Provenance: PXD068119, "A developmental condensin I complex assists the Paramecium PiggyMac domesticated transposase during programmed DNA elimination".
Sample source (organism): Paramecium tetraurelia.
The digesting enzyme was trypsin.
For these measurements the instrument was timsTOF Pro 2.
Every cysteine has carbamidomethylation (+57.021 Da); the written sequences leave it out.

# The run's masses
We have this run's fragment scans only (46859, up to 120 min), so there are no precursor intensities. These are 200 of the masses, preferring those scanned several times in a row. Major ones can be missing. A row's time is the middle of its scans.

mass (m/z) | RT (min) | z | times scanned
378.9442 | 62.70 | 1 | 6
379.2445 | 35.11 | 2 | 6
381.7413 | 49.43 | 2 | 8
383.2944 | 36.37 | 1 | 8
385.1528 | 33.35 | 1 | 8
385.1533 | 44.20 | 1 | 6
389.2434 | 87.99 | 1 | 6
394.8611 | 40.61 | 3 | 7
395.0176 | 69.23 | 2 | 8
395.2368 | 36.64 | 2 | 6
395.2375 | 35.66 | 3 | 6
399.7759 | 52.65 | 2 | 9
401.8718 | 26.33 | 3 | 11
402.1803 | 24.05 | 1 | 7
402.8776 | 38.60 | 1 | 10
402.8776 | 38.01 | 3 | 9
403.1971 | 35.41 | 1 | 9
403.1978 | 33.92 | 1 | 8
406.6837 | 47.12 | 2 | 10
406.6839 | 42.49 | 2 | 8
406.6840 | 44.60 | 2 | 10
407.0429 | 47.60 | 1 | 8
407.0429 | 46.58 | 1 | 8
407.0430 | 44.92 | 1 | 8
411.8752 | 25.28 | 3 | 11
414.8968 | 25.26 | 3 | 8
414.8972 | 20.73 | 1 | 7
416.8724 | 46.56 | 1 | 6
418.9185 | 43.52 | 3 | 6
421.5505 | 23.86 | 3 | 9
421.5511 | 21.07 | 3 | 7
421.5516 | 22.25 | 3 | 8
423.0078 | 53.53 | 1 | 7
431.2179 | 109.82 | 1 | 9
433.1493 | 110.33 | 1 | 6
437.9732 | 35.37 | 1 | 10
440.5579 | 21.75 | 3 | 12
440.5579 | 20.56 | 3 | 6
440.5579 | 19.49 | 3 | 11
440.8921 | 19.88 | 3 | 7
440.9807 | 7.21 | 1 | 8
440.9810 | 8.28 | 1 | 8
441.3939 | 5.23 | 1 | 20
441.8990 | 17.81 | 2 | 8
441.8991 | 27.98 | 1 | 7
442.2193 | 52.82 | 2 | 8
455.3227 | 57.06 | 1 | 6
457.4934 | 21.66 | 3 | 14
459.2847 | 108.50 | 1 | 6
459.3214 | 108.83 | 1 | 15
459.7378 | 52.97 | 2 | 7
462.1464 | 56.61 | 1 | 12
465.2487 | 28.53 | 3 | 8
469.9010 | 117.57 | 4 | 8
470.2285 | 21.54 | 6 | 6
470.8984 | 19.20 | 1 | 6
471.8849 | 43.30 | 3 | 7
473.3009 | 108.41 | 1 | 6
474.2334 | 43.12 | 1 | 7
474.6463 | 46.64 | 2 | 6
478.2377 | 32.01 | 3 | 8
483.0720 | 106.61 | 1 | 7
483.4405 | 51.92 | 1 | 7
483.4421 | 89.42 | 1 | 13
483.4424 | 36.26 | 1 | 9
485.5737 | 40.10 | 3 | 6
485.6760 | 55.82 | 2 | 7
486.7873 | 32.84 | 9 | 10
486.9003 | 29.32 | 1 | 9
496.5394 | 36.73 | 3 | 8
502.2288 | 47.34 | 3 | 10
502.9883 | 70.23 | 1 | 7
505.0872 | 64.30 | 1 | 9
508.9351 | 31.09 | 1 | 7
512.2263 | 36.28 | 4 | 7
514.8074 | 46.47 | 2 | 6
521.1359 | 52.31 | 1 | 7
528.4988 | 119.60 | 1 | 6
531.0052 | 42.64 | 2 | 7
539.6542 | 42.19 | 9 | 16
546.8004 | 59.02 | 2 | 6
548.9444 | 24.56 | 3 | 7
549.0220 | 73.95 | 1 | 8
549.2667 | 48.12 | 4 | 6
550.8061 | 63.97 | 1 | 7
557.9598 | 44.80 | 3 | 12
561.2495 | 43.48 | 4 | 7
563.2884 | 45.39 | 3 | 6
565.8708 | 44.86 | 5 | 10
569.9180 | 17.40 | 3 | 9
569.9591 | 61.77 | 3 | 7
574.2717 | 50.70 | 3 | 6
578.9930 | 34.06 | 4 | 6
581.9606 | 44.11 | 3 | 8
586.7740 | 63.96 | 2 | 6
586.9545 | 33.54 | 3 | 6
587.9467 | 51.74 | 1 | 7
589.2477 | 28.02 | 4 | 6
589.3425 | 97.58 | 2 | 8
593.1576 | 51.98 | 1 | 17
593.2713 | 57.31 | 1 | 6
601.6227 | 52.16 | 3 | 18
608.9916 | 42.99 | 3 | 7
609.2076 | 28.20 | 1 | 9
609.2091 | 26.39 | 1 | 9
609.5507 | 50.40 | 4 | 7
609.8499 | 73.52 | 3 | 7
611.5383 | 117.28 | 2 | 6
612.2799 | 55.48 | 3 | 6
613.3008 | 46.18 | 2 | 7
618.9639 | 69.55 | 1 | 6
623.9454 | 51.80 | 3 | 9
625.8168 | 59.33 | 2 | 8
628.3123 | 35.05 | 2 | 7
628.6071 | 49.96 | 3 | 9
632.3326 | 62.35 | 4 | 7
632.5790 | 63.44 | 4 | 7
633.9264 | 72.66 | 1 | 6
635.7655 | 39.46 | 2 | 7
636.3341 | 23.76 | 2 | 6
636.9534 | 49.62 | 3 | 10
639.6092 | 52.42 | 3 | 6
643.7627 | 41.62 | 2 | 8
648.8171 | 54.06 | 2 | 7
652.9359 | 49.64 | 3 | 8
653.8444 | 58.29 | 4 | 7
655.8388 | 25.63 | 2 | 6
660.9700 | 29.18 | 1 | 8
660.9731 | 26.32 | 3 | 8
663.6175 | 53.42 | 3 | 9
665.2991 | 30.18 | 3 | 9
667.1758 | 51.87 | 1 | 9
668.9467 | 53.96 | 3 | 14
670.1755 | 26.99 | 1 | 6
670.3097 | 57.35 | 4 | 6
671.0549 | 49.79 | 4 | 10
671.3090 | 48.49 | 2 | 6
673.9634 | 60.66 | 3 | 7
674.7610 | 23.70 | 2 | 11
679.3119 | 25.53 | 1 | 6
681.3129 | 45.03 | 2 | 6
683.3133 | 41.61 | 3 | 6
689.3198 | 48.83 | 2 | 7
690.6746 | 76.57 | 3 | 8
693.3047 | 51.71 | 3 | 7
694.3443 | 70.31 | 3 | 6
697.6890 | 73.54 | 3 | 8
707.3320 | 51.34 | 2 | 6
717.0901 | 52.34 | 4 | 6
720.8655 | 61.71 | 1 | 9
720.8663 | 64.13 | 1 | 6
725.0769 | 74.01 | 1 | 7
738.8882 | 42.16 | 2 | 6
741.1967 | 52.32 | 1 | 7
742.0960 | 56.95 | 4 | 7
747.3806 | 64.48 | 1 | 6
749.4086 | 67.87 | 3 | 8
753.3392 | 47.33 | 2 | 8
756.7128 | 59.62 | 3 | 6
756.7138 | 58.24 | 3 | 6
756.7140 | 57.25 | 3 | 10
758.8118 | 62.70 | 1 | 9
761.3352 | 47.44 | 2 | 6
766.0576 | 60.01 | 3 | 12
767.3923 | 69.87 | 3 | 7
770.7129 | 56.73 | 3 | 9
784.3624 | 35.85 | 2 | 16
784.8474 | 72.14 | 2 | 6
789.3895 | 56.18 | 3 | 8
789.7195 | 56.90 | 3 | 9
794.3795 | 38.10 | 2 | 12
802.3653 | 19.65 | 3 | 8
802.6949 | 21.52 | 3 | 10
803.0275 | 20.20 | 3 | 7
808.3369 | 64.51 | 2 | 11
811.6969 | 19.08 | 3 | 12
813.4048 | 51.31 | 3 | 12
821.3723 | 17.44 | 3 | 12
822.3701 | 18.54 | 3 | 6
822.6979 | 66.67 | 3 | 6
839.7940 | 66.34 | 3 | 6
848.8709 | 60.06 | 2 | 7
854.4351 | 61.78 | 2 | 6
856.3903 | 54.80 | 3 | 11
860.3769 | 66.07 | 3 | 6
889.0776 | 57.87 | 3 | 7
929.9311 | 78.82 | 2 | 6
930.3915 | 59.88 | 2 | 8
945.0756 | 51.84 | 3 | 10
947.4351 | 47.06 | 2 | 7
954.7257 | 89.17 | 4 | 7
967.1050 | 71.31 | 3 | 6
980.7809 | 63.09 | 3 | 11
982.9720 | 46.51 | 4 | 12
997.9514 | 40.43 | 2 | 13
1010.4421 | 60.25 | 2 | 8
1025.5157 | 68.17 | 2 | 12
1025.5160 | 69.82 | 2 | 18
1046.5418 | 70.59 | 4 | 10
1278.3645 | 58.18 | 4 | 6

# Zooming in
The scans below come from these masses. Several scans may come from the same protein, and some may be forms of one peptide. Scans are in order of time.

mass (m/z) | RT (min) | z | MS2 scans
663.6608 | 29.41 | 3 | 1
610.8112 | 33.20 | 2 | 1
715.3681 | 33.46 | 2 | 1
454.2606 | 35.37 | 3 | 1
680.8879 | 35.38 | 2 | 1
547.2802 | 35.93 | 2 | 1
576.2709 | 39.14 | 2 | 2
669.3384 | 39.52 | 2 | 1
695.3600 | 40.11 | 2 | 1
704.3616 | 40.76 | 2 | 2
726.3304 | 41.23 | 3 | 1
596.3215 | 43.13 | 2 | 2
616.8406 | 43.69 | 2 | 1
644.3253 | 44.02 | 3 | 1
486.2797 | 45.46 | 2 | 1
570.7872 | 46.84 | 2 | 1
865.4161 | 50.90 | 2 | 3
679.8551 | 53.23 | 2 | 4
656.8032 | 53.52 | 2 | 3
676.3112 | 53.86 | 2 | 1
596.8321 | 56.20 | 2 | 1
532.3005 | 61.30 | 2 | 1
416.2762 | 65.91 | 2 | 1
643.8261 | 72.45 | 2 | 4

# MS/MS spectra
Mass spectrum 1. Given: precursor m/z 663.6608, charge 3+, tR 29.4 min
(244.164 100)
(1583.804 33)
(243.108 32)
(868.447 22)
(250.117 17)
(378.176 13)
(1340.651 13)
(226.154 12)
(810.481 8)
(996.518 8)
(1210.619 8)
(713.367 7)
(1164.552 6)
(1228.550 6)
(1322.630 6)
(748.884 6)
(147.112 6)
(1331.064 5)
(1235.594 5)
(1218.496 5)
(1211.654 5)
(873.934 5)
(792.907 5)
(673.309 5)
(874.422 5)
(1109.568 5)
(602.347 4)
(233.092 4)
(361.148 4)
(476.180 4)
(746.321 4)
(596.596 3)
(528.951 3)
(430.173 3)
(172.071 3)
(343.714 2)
Peak identities: 147.112 = y1 | 172.071 = int(GN) | 226.154 = y2-18 | 243.108 = b3 | 244.164 = y2 | 602.347 = y6 | 713.367 = y13^2 | 748.884 = y14^2 | 868.447 = y8 | 873.934 = y16^2 | 1583.804 = y15
Rank 1: AGNYSASQTIQHEGSTIPK
Confidence: 99%

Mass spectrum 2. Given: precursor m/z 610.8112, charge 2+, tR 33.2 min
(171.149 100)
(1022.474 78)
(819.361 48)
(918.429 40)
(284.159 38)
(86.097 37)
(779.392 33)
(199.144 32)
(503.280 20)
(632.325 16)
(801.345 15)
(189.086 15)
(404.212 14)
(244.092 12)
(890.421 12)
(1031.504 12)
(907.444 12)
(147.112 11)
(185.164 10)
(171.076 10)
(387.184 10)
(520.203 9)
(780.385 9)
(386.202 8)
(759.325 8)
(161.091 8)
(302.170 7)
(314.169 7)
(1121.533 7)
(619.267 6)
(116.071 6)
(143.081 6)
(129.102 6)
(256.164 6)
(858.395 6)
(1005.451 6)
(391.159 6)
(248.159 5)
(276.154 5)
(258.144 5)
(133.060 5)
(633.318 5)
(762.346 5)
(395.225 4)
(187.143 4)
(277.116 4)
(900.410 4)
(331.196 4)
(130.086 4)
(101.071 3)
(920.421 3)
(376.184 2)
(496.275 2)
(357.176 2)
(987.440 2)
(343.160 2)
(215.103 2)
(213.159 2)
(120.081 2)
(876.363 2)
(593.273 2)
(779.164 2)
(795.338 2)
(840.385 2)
Peak identities: 101.071 = Q immonium | 120.081 = F immonium | 129.102 = y1-18 | 130.086 = y1-17 | 147.112 = y1 | 171.149 = a2 | 199.144 = b2 | 215.103 = int(VD) | 244.092 = int(DQ) | 258.144 = y2-18 | 276.154 = y2 | 277.116 = int(FE) | 314.169 = b3 | 343.160 = int(VDQ) | 357.176 = int(EVQ) | 376.184 = int(FEV) | 386.202 = y3-18 | 387.184 = y3-17 | 391.159 = int(DQF) | 404.212 = y3 | 503.280 = y4 | 520.203 = int(DQFE) | 632.325 = y5 | 779.392 = y6 | 890.421 = y7-17 | 907.444 = y7 | 1005.451 = y8-17 | 1022.474 = y8 | 1121.533 = y9
Rank 1: VVDQFEVQEK
Confidence: 99%

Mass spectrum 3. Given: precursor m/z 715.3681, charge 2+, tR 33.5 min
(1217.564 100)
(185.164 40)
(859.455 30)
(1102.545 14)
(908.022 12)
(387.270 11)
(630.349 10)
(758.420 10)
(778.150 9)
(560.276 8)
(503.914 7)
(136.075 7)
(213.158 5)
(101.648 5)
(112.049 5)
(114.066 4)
Peak identities: 185.164 = a2 | 213.158 = b2 | 387.270 = y3 | 630.349 = y5 | 758.420 = y6 | 859.455 = y7 | 1102.545 = y9 | 1217.564 = y10
Rank 1: IVDDQTQQDLVR
Confidence: 99%

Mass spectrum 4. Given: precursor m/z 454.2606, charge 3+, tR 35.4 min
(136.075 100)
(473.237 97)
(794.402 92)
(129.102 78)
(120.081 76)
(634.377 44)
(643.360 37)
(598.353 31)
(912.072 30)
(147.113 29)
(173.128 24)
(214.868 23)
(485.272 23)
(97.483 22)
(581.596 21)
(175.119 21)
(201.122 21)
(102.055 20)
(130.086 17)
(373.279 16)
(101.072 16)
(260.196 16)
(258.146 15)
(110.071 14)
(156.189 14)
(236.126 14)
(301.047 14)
Peak identities: 101.072 = Q immonium | 102.055 = E immonium | 129.102 = y1-18 | 130.086 = y1-17 | 147.113 = y1 | 260.196 = y2 | 373.279 = y3 | 485.272 = b4 | 598.353 = b5 | 634.377 = y6
Rank 1: KIDQLESSSIIK
Confidence: 99%

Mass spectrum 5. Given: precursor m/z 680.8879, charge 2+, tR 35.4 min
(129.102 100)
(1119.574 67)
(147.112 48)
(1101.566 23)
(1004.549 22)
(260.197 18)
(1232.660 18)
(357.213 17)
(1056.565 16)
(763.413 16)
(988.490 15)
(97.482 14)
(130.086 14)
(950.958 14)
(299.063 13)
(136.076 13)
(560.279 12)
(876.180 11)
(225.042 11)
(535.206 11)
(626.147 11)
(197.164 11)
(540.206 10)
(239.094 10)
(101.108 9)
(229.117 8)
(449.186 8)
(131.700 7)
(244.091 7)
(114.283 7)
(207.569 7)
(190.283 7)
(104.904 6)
Peak identities: 101.108 = a1 | 129.102 = y1-18 | 130.086 = y1-17 | 147.112 = y1 | 229.117 = int(ID) | 244.091 = int(DQ) | 260.197 = y2 | 357.213 = b3 | 763.413 = y7 | 988.490 = b9 | 1004.549 = y9 | 1101.566 = b10 | 1119.574 = y10 | 1232.660 = y11
Rank 1: KIDQLESSSIIK
Confidence: 99%

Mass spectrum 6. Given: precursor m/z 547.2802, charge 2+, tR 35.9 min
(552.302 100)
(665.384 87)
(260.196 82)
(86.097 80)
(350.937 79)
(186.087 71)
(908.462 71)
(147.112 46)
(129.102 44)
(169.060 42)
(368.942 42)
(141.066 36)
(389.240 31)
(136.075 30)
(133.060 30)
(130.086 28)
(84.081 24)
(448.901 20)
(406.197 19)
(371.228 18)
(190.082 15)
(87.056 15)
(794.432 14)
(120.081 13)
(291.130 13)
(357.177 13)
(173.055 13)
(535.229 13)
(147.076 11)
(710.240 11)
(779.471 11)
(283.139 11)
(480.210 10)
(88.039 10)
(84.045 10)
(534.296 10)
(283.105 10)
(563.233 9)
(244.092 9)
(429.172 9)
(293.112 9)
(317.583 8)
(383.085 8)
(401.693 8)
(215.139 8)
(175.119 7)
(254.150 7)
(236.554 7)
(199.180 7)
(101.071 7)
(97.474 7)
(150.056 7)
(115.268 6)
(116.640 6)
Peak identities: 84.045 = E-18 immonium | 84.081 = K-17 immonium | 86.097 = L/I immonium | 87.056 = N immonium | 129.102 = y1-18 | 130.086 = y1-17 | 136.075 = Y immonium | 147.112 = y1 | 169.060 = b2-17 | 186.087 = b2 | 244.092 = int(NE) | 260.196 = y2 | 283.105 = b3-17 | 293.112 = int(YE) | 357.177 = int(NEL) | 371.228 = y3-18 | 389.240 = y3 | 406.197 = int(ELY) | 429.172 = b4 | 552.302 = y4 | 665.384 = y5 | 794.432 = y6 | 908.462 = y7
Rank 1: ANNELYELK
Confidence: 99%

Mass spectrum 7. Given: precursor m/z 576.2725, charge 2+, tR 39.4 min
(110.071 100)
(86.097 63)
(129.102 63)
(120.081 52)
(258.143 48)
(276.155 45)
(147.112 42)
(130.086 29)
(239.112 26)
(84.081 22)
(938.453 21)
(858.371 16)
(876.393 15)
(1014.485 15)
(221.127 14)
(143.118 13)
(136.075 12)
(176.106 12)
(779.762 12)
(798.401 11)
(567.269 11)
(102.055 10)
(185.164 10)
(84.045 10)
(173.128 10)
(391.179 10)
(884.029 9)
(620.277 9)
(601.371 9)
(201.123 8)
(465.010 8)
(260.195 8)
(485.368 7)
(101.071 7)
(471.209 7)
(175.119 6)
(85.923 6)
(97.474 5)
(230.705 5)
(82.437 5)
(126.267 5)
Peak identities: 84.045 = E-18 immonium | 84.081 = K-17 immonium | 86.097 = L/I immonium | 102.055 = E immonium | 110.071 = H immonium | 120.081 = F immonium | 129.102 = y1-18 | 130.086 = y1-17 | 147.112 = y1 | 239.112 = b2 | 258.143 = y2-18 | 276.155 = y2 | 391.179 = y3 | 567.269 = parent-18^2 | 798.401 = y6 | 858.371 = b7-18 | 876.393 = b7 | 1014.485 = y8
Rank 1: HTDFFLDEK
Confidence: 99%

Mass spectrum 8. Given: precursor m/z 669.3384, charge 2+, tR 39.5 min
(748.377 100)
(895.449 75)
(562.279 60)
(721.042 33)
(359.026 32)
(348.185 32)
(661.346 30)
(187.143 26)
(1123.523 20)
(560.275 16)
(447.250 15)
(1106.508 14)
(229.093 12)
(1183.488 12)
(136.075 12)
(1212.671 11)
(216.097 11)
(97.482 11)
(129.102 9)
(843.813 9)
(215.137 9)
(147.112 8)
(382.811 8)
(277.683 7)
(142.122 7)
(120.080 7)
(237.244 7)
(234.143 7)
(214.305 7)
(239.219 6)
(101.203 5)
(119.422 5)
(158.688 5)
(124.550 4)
Peak identities: 120.080 = F immonium | 129.102 = y1-18 | 147.112 = y1 | 187.143 = a2 | 215.137 = b2 | 216.097 = int(TN) | 229.093 = int(NN) | 234.143 = y2 | 348.185 = y3 | 447.250 = y4 | 562.279 = y5 | 661.346 = y6 | 748.377 = y7 | 895.449 = y8 | 1106.508 = y10-17 | 1123.523 = y10
Rank 1: LTNNFSVDVNSK
Confidence: 99%

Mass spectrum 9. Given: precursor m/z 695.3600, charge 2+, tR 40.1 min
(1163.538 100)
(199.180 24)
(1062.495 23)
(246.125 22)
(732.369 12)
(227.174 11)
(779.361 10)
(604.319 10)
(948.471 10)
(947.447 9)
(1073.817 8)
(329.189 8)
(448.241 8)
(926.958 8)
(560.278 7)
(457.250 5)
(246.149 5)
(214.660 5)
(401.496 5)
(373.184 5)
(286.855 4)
Peak identities: 199.180 = a2 | 227.174 = b2 | 329.189 = y3 | 457.250 = y4 | 604.319 = y5 | 732.369 = y6 | 947.447 = y8 | 1062.495 = y9 | 1163.538 = y10
Rank 1: ILTDNTQFQGPR
Confidence: 99%

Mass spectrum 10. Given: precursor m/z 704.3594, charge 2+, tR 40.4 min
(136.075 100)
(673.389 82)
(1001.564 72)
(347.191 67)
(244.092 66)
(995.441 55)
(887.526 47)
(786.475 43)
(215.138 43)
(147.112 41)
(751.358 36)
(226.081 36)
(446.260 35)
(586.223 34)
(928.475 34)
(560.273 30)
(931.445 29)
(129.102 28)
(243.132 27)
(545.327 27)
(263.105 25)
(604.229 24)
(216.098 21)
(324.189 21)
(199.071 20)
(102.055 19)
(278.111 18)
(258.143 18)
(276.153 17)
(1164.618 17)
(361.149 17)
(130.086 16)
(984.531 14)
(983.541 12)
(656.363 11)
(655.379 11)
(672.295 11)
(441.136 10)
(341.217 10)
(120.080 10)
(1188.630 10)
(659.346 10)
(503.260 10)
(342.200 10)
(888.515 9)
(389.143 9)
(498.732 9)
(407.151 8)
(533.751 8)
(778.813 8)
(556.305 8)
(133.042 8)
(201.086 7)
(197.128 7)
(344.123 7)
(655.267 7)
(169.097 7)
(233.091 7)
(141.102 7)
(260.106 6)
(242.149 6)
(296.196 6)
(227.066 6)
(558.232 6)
Peak identities: 102.055 = a1 | 129.102 = y1-18 | 130.086 = y1-17 | 136.075 = Y immonium | 147.112 = y1 | 197.128 = int(TI-18) | 201.086 = int(AE) | 215.138 = int(TI) | 216.098 = a2 | 226.081 = b2-18 | 227.066 = b2-17 | 242.149 = int(IQ) | 244.092 = b2 | 258.143 = y2-18 | 276.153 = y2 | 278.111 = int(NY) | 341.217 = int(IQV) | 347.191 = y3 | 389.143 = b3-18 | 407.151 = b3 | 446.260 = y4 | 545.327 = y5 | 604.229 = b5-18 | 655.379 = y6-18 | 656.363 = y6-17 | 673.389 = y6 | 786.475 = y7 | 887.526 = y8 | 983.541 = y9-18 | 984.531 = y9-17 | 1001.564 = y9 | 1164.618 = y10
Rank 1: ENYNTIQVVAEK
Confidence: 99%

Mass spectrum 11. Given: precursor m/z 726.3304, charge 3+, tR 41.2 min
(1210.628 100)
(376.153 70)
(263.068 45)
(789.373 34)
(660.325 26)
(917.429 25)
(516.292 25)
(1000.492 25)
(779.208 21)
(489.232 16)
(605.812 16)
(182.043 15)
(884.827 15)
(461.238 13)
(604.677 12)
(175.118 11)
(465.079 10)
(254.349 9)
Peak identities: 175.118 = y1 | 263.068 = b2 | 376.153 = b3 | 461.238 = a4 | 489.232 = b4 | 660.325 = y5 | 789.373 = y6 | 917.429 = y7
Rank 1: DM(+15.99)LIQTEGNNQQEEELNR
Confidence: 90%

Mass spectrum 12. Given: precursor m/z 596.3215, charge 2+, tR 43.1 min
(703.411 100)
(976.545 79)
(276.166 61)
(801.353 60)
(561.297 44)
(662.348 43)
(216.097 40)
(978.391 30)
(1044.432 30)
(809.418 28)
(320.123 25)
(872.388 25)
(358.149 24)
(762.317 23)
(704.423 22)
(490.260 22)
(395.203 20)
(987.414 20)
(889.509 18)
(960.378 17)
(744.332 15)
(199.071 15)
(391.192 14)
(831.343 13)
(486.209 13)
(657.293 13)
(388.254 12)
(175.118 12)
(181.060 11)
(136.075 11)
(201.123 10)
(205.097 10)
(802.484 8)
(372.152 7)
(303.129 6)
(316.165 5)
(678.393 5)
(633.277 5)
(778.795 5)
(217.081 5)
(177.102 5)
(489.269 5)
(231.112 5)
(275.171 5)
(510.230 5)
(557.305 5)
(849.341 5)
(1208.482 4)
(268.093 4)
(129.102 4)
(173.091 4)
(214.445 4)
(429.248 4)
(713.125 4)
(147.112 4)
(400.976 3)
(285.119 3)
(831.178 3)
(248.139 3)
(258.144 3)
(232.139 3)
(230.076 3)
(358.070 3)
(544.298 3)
Peak identities: 129.102 = y1-18 | 147.112 = y1 | 199.071 = b2-17 | 216.097 = b2 | 258.144 = y2-17 | 275.171 = y2 | 285.119 = b3-18 | 303.129 = b3 | 316.165 = int(PAF) | 372.152 = b4-18 | 388.254 = y3 | 429.248 = int(PAFL) | 557.305 = int(PAFLQ) | 703.411 = y6 | 802.484 = y7 | 889.509 = y8 | 976.545 = y9
Rank 1: SQSSVPAFLQK
Confidence: 99%

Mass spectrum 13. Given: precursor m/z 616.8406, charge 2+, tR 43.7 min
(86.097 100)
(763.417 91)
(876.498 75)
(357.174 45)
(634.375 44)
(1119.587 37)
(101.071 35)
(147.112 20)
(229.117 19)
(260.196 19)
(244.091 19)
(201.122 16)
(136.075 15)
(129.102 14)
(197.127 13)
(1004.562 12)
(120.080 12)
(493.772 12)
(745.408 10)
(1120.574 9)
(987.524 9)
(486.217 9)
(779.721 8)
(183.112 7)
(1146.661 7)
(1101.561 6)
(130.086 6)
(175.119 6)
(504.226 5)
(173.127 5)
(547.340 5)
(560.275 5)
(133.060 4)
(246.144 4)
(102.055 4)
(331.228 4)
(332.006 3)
Relative to scan 4, this peptide measures about 128.09 Da lighter. Recurring here: scan 4's y1, y2 and y6. Moved by the same mass: scan 4's b4 to 357.174 (b3 here).
Peak identities: 86.097 = L/I immonium | 101.071 = Q immonium | 102.055 = E immonium | 129.102 = y1-18 | 130.086 = y1-17 | 147.112 = y1 | 201.122 = a2 | 229.117 = b2 | 244.091 = int(DQ) | 260.196 = y2 | 357.174 = b3 | 486.217 = int(DQLE) | 547.340 = y5 | 634.375 = y6 | 745.408 = y7-18 | 763.417 = y7 | 876.498 = y8 | 987.524 = y9-17 | 1004.562 = y9 | 1119.587 = y10
Rank 1: IDQLESSSIIK
Confidence: 99%

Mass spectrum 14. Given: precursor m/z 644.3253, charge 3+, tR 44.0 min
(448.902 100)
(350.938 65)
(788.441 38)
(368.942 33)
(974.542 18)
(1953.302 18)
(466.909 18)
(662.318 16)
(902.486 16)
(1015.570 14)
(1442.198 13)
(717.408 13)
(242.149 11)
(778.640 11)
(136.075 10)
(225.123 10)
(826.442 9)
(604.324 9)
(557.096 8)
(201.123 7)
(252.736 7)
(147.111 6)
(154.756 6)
Peak identities: 147.111 = y1 | 225.123 = b2-17 | 242.149 = b2 | 604.324 = y5 | 717.408 = y6 | 788.441 = y7 | 974.542 = y9
Rank 1: LQEENDDLSVALEAEKK
Confidence: 90%

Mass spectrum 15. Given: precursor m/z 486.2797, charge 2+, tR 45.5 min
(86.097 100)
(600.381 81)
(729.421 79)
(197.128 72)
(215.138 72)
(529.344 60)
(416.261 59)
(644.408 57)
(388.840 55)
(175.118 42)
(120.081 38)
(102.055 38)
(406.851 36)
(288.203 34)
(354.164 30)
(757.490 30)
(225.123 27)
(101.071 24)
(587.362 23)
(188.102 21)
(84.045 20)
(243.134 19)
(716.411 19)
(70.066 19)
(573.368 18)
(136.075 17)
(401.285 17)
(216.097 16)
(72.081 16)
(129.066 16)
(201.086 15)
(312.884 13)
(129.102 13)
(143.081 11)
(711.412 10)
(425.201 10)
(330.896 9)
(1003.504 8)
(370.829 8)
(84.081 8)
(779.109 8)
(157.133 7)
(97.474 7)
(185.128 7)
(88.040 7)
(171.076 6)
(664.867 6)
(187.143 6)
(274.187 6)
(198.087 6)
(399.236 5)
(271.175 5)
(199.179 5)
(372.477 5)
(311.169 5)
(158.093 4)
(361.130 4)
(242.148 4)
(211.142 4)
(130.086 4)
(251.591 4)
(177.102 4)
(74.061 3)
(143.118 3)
Peak identities: 84.045 = E-18 immonium | 86.097 = L/I immonium | 101.071 = Q immonium | 102.055 = a1 | 157.133 = int(AL-28) | 158.093 = y1-17 | 175.118 = y1 | 185.128 = int(AL) | 201.086 = int(EA) | 215.138 = a2 | 225.123 = b2-18 | 242.148 = int(LQ) | 243.134 = b2 | 271.175 = y2-17 | 288.203 = y2 | 354.164 = b3-18 | 399.236 = y3-17 | 416.261 = y3 | 425.201 = b4-18 | 529.344 = y4 | 600.381 = y5 | 711.412 = y6-18 | 729.421 = y6
Rank 1: ELEALQIR
Confidence: 98%

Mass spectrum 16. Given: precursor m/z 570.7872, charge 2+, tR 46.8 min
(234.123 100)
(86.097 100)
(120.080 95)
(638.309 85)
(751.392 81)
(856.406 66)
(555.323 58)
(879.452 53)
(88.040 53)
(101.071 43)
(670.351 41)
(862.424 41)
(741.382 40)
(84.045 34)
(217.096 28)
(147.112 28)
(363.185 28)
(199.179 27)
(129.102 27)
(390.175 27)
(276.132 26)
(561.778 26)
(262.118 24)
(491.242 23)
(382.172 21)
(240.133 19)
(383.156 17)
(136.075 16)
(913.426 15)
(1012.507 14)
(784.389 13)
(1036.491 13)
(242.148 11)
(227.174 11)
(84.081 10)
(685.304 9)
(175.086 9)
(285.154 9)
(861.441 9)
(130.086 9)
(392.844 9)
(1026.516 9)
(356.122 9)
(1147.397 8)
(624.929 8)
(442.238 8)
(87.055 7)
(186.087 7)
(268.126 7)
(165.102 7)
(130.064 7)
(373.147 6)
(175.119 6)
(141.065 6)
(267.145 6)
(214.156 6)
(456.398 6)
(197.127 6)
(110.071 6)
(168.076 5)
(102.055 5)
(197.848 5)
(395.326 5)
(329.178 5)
Peak identities: 84.045 = E-18 immonium | 84.081 = K-17 immonium | 86.097 = L/I immonium | 87.055 = a1 | 101.071 = Q immonium | 102.055 = E immonium | 120.080 = F immonium | 129.102 = y1-18 | 130.086 = y1-17 | 147.112 = y1 | 214.156 = int(QI-28) | 234.123 = a2 | 242.148 = int(QI) | 262.118 = b2 | 276.132 = int(FQ) | 363.185 = y3 | 373.147 = b3-17 | 390.175 = b3 | 491.242 = y4 | 561.778 = parent-18^2 | 638.309 = y5 | 751.392 = y6 | 861.441 = y7-18 | 862.424 = y7-17 | 879.452 = y7 | 1026.516 = y8
Rank 1: NFQIFQSEK
Confidence: 99%

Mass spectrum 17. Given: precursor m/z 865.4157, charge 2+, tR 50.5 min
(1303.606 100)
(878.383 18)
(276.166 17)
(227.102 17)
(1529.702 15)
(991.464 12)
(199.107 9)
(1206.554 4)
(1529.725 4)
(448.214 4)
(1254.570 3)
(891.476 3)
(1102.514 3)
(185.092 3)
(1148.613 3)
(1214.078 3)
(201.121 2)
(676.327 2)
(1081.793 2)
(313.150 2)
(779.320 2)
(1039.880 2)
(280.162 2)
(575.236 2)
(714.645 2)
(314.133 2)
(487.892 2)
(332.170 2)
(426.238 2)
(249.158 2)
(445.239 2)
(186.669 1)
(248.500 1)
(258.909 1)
Peak identities: 185.092 = int(SP) | 199.107 = int(PE-28) | 201.121 = b2 | 227.102 = int(PE) | 276.166 = y2 | 280.162 = b3-18 | 313.150 = int(PSQ) | 314.133 = int(SPE) | 448.214 = y4 | 676.327 = y6 | 878.383 = y8 | 991.464 = y9 | 1206.554 = y11 | 1303.606 = y12 | 1529.702 = y14
Rank 1: ISPEPSQLSDLDGDTR
Confidence: 99%

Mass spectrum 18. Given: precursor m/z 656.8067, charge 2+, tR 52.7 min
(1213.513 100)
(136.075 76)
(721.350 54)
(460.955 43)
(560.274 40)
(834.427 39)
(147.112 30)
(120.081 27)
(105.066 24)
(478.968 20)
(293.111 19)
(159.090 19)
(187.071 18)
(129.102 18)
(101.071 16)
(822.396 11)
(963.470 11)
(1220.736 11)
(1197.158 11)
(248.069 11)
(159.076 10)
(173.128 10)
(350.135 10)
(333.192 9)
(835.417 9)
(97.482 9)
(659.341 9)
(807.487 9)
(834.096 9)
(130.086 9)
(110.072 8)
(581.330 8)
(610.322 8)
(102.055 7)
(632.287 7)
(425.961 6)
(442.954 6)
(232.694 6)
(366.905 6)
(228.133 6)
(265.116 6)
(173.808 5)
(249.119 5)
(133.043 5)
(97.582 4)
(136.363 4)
Peak identities: 102.055 = E immonium | 129.102 = y1-18 | 130.086 = y1-17 | 136.075 = Y immonium | 147.112 = y1 | 159.076 = a2 | 159.090 = W immonium | 187.071 = b2 | 333.192 = y2 | 350.135 = b3 | 721.350 = y6 | 834.427 = y7 | 963.470 = y8
Rank 1: GEYEISSDVWK
Confidence: 99%

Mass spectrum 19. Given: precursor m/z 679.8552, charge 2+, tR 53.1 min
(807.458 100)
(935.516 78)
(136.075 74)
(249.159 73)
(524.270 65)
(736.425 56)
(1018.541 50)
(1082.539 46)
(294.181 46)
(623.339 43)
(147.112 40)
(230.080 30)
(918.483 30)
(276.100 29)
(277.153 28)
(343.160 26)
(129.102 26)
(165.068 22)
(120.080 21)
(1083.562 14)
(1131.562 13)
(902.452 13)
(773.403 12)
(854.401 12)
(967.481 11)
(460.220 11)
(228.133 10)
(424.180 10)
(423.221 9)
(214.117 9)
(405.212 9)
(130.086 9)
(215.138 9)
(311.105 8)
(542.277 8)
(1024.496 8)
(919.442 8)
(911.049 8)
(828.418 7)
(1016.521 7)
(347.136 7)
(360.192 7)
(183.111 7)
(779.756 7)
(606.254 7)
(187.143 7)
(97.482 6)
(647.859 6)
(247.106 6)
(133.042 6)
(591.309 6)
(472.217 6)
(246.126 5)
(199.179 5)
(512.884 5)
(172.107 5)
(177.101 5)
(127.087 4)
Peak identities: 120.080 = F immonium | 129.102 = y1-18 | 130.086 = y1-17 | 136.075 = Y immonium | 147.112 = y1 | 249.159 = a2 | 276.100 = int(M(+15.99)Q) | 277.153 = b2 | 294.181 = y2 | 311.105 = int(YM(+15.99)) | 347.136 = int(M(+15.99)QA) | 360.192 = b3-64 | 405.212 = y3-18 | 423.221 = y3 | 460.220 = int(M(+15.99)QAI) | 524.270 = y4 | 606.254 = b5-17 | 623.339 = y5 | 736.425 = y6 | 807.458 = y7 | 918.483 = b8-18 | 935.516 = y8 | 1082.539 = y9
Rank 1: LYM(+15.99)QAIVTEFK
Confidence: 99%

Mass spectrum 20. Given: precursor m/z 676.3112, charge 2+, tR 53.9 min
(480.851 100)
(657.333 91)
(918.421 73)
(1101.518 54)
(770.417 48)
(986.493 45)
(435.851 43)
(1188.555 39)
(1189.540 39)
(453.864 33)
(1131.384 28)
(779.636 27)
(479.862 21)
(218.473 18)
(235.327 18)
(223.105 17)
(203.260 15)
Peak identities: 223.105 = a2 | 657.333 = y5 | 770.417 = y6 | 986.493 = y8 | 1101.518 = y9 | 1188.555 = y10
Rank 1: YSDSEIYAFTR
Confidence: 99%

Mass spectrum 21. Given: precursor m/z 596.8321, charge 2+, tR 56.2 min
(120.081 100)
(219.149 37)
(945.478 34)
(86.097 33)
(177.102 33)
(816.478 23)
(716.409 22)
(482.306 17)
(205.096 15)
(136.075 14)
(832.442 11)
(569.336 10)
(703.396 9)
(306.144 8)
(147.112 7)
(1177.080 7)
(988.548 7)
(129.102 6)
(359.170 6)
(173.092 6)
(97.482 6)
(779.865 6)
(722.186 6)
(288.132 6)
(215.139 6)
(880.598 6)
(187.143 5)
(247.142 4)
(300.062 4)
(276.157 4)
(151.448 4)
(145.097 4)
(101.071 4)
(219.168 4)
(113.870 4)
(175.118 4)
Peak identities: 86.097 = L/I immonium | 120.081 = F immonium | 129.102 = y1-18 | 145.097 = int(TA-28) | 147.112 = y1 | 173.092 = int(TA) | 177.102 = a2 | 187.143 = int(TL-28) | 205.096 = b2 | 215.139 = int(TL) | 276.157 = y2 | 288.132 = b3-18 | 306.144 = b3 | 359.170 = b4-18 | 703.396 = y6 | 816.478 = y7
Rank 1: GFTALNTLVEK
Confidence: 99%

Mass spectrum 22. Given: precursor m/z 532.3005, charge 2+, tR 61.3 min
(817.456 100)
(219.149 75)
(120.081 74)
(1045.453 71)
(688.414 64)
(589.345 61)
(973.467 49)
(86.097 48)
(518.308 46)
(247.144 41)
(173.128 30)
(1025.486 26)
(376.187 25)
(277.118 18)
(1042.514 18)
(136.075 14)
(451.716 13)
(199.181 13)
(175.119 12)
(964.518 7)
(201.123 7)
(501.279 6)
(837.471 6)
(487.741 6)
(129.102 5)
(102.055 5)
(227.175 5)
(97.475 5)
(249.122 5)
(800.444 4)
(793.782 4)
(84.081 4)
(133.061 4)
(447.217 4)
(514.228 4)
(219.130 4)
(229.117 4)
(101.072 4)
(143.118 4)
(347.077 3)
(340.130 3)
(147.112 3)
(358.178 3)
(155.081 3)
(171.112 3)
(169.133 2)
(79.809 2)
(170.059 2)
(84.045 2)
Peak identities: 84.045 = E-18 immonium | 102.055 = E immonium | 120.081 = F immonium | 143.118 = int(VA-28) | 171.112 = int(VA) | 175.119 = y1 | 201.123 = int(EV-28) | 219.149 = a2 | 229.117 = int(EV) | 247.144 = b2 | 249.122 = int(FE-28) | 277.118 = int(FE) | 358.178 = b3-18 | 376.187 = b3 | 501.279 = y4-17 | 518.308 = y4 | 589.345 = y5 | 688.414 = y6 | 817.456 = y7 | 964.518 = y8
Rank 1: VFEVAPVFR
Confidence: 99%

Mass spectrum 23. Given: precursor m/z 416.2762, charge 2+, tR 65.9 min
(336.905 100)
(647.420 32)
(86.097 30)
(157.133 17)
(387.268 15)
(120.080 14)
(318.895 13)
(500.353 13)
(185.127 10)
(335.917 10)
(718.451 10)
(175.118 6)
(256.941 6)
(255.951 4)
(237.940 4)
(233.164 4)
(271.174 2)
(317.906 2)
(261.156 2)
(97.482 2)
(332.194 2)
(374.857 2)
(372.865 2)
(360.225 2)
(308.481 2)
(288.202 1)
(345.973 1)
Peak identities: 86.097 = L/I immonium | 120.080 = F immonium | 157.133 = a2 | 175.118 = y1 | 185.127 = b2 | 233.164 = int(FL-28) | 261.156 = int(FL) | 271.174 = y2-17 | 288.202 = y2 | 332.194 = b3 | 360.225 = int(FLV) | 387.268 = y3 | 500.353 = y4 | 647.420 = y5 | 718.451 = y6
Rank 1: LAFLVLR
Confidence: 98%

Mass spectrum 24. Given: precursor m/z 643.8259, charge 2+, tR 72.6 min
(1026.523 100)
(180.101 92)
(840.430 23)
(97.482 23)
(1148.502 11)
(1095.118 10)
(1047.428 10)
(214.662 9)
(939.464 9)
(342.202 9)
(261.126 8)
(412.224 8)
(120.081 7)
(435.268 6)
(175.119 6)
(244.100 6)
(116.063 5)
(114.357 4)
Peak identities: 120.081 = F immonium | 175.119 = y1 | 261.126 = b2 | 435.268 = y3 | 840.430 = y6 | 1026.523 = y8
Rank 1: IM(+15.99)SVEEFFLR
Confidence: 90%

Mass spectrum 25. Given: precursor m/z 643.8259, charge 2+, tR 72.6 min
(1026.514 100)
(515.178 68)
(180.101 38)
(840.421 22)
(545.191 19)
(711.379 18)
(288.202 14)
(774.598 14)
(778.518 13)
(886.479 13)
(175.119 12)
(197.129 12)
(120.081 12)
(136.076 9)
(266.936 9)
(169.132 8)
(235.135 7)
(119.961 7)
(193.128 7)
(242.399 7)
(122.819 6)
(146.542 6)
The same precursor as scan 24 and at about the same time. Recurring here: scan 24's y1, y6 and y8.
Peak identities: 120.081 = F immonium | 175.119 = y1 | 197.129 = b2-64 | 288.202 = y2 | 711.379 = y5 | 840.421 = y6 | 1026.514 = y8
Rank 1: IM(+15.99)SVEEFFLR
Confidence: 99%

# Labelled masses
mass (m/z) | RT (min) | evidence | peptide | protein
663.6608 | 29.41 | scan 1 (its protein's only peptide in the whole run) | AGNYSASQTIQHEGSTIPK | Adenosine kinase (A0E797) (rests on one peptide)
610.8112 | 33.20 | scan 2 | VVDQFEVQEK | GRIP domain-containing protein (A0CI73)
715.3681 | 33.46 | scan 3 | IVDDQTQQDLVR | a variant or close relative of Importin N-terminal domain-containing protein (A0C556)
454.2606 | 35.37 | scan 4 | KIDQLESSSIIK | GRIP domain-containing protein (A0CI73)
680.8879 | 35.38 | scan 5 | KIDQLESSSIIK | GRIP domain-containing protein (A0CI73)
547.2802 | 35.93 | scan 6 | ANNELYELK | GRIP domain-containing protein (A0CI73)
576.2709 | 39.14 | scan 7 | HTDFFLDEK | Nuclear migration protein nudC (A0BQ53)
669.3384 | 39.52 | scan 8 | LTNNFSVDVNSK | GRIP domain-containing protein (A0CI73)
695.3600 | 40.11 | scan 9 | ILTDNTQFQGPR | Importin N-terminal domain-containing protein (A0C556)
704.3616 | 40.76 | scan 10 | ENYNTIQVVAEK | aspartate--tRNA ligase (A0DA89)
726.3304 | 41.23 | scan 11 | DM(+15.99)LIQTEGNNQQEEELNR | GRIP domain-containing protein (A0CI73)
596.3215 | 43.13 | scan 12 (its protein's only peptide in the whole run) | SQSSVPAFLQK | HSF-type DNA-binding domain-containing protein (A0BWD5) (rests on one peptide)
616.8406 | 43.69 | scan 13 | IDQLESSSIIK | GRIP domain-containing protein (A0CI73)
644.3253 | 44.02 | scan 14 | LQEENDDLSVALEAEKK | GRIP domain-containing protein (A0CI73)
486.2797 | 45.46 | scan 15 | ELEALQIR | GRIP domain-containing protein (A0CI73)
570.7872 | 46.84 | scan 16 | NFQIFQSEK | Nuclear migration protein nudC (A0BQ53)
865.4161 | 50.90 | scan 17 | ISPEPSQLSDLDGDTR | Nuclear migration protein nudC (A0BQ53)
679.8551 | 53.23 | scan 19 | LYM(+15.99)QAIVTEFK | GRIP domain-containing protein (A0CI73)
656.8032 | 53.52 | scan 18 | GEYEISSDVWK | GRIP domain-containing protein (A0CI73)
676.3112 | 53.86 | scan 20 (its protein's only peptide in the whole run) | YSDSEIYAFTR | alpha-amylase (A0ED37) (rests on one peptide)
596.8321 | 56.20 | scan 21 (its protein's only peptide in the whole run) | GFTALNTLVEK | Maleylacetoacetate isomerase (A0EAL9) (rests on one peptide)
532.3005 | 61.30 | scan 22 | VFEVAPVFR | aspartate--tRNA ligase (A0DA89)
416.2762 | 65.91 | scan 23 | LAFLVLR | aspartate--tRNA ligase (A0DA89)
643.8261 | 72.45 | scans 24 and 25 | IM(+15.99)SVEEFFLR | GRIP domain-containing protein (A0CI73)

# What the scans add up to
- Scans 2, 4, 5, 6, 8, 11, 13, 14, 15, 18, 19, 24 and 25: 11 peptides of GRIP domain-containing protein (GSPATT00007625001, A0CI73). These scans cover residues 20-40, 124-141, 156-172, 202-221, 313-321, 337-346, 370-381 and 462-472 of its 504 residues.
- Scans 3 and 9: 2 peptides of Importin N-terminal domain-containing protein (GSPATT00006422001, A0C556) or of its close relatives.
- Scans 7, 16 and 17: 3 peptides of Nuclear migration protein nudC (GSPATT00005421001, A0BQ53). These scans cover residues 35-43, 56-64 and 286-301 of its 348 residues.
- Scans 10, 22 and 23: 3 peptides of aspartate--tRNA ligase (GSPATT00014863001, A0DA89). These scans cover residues 111-129 and 328-336 of its 564 residues.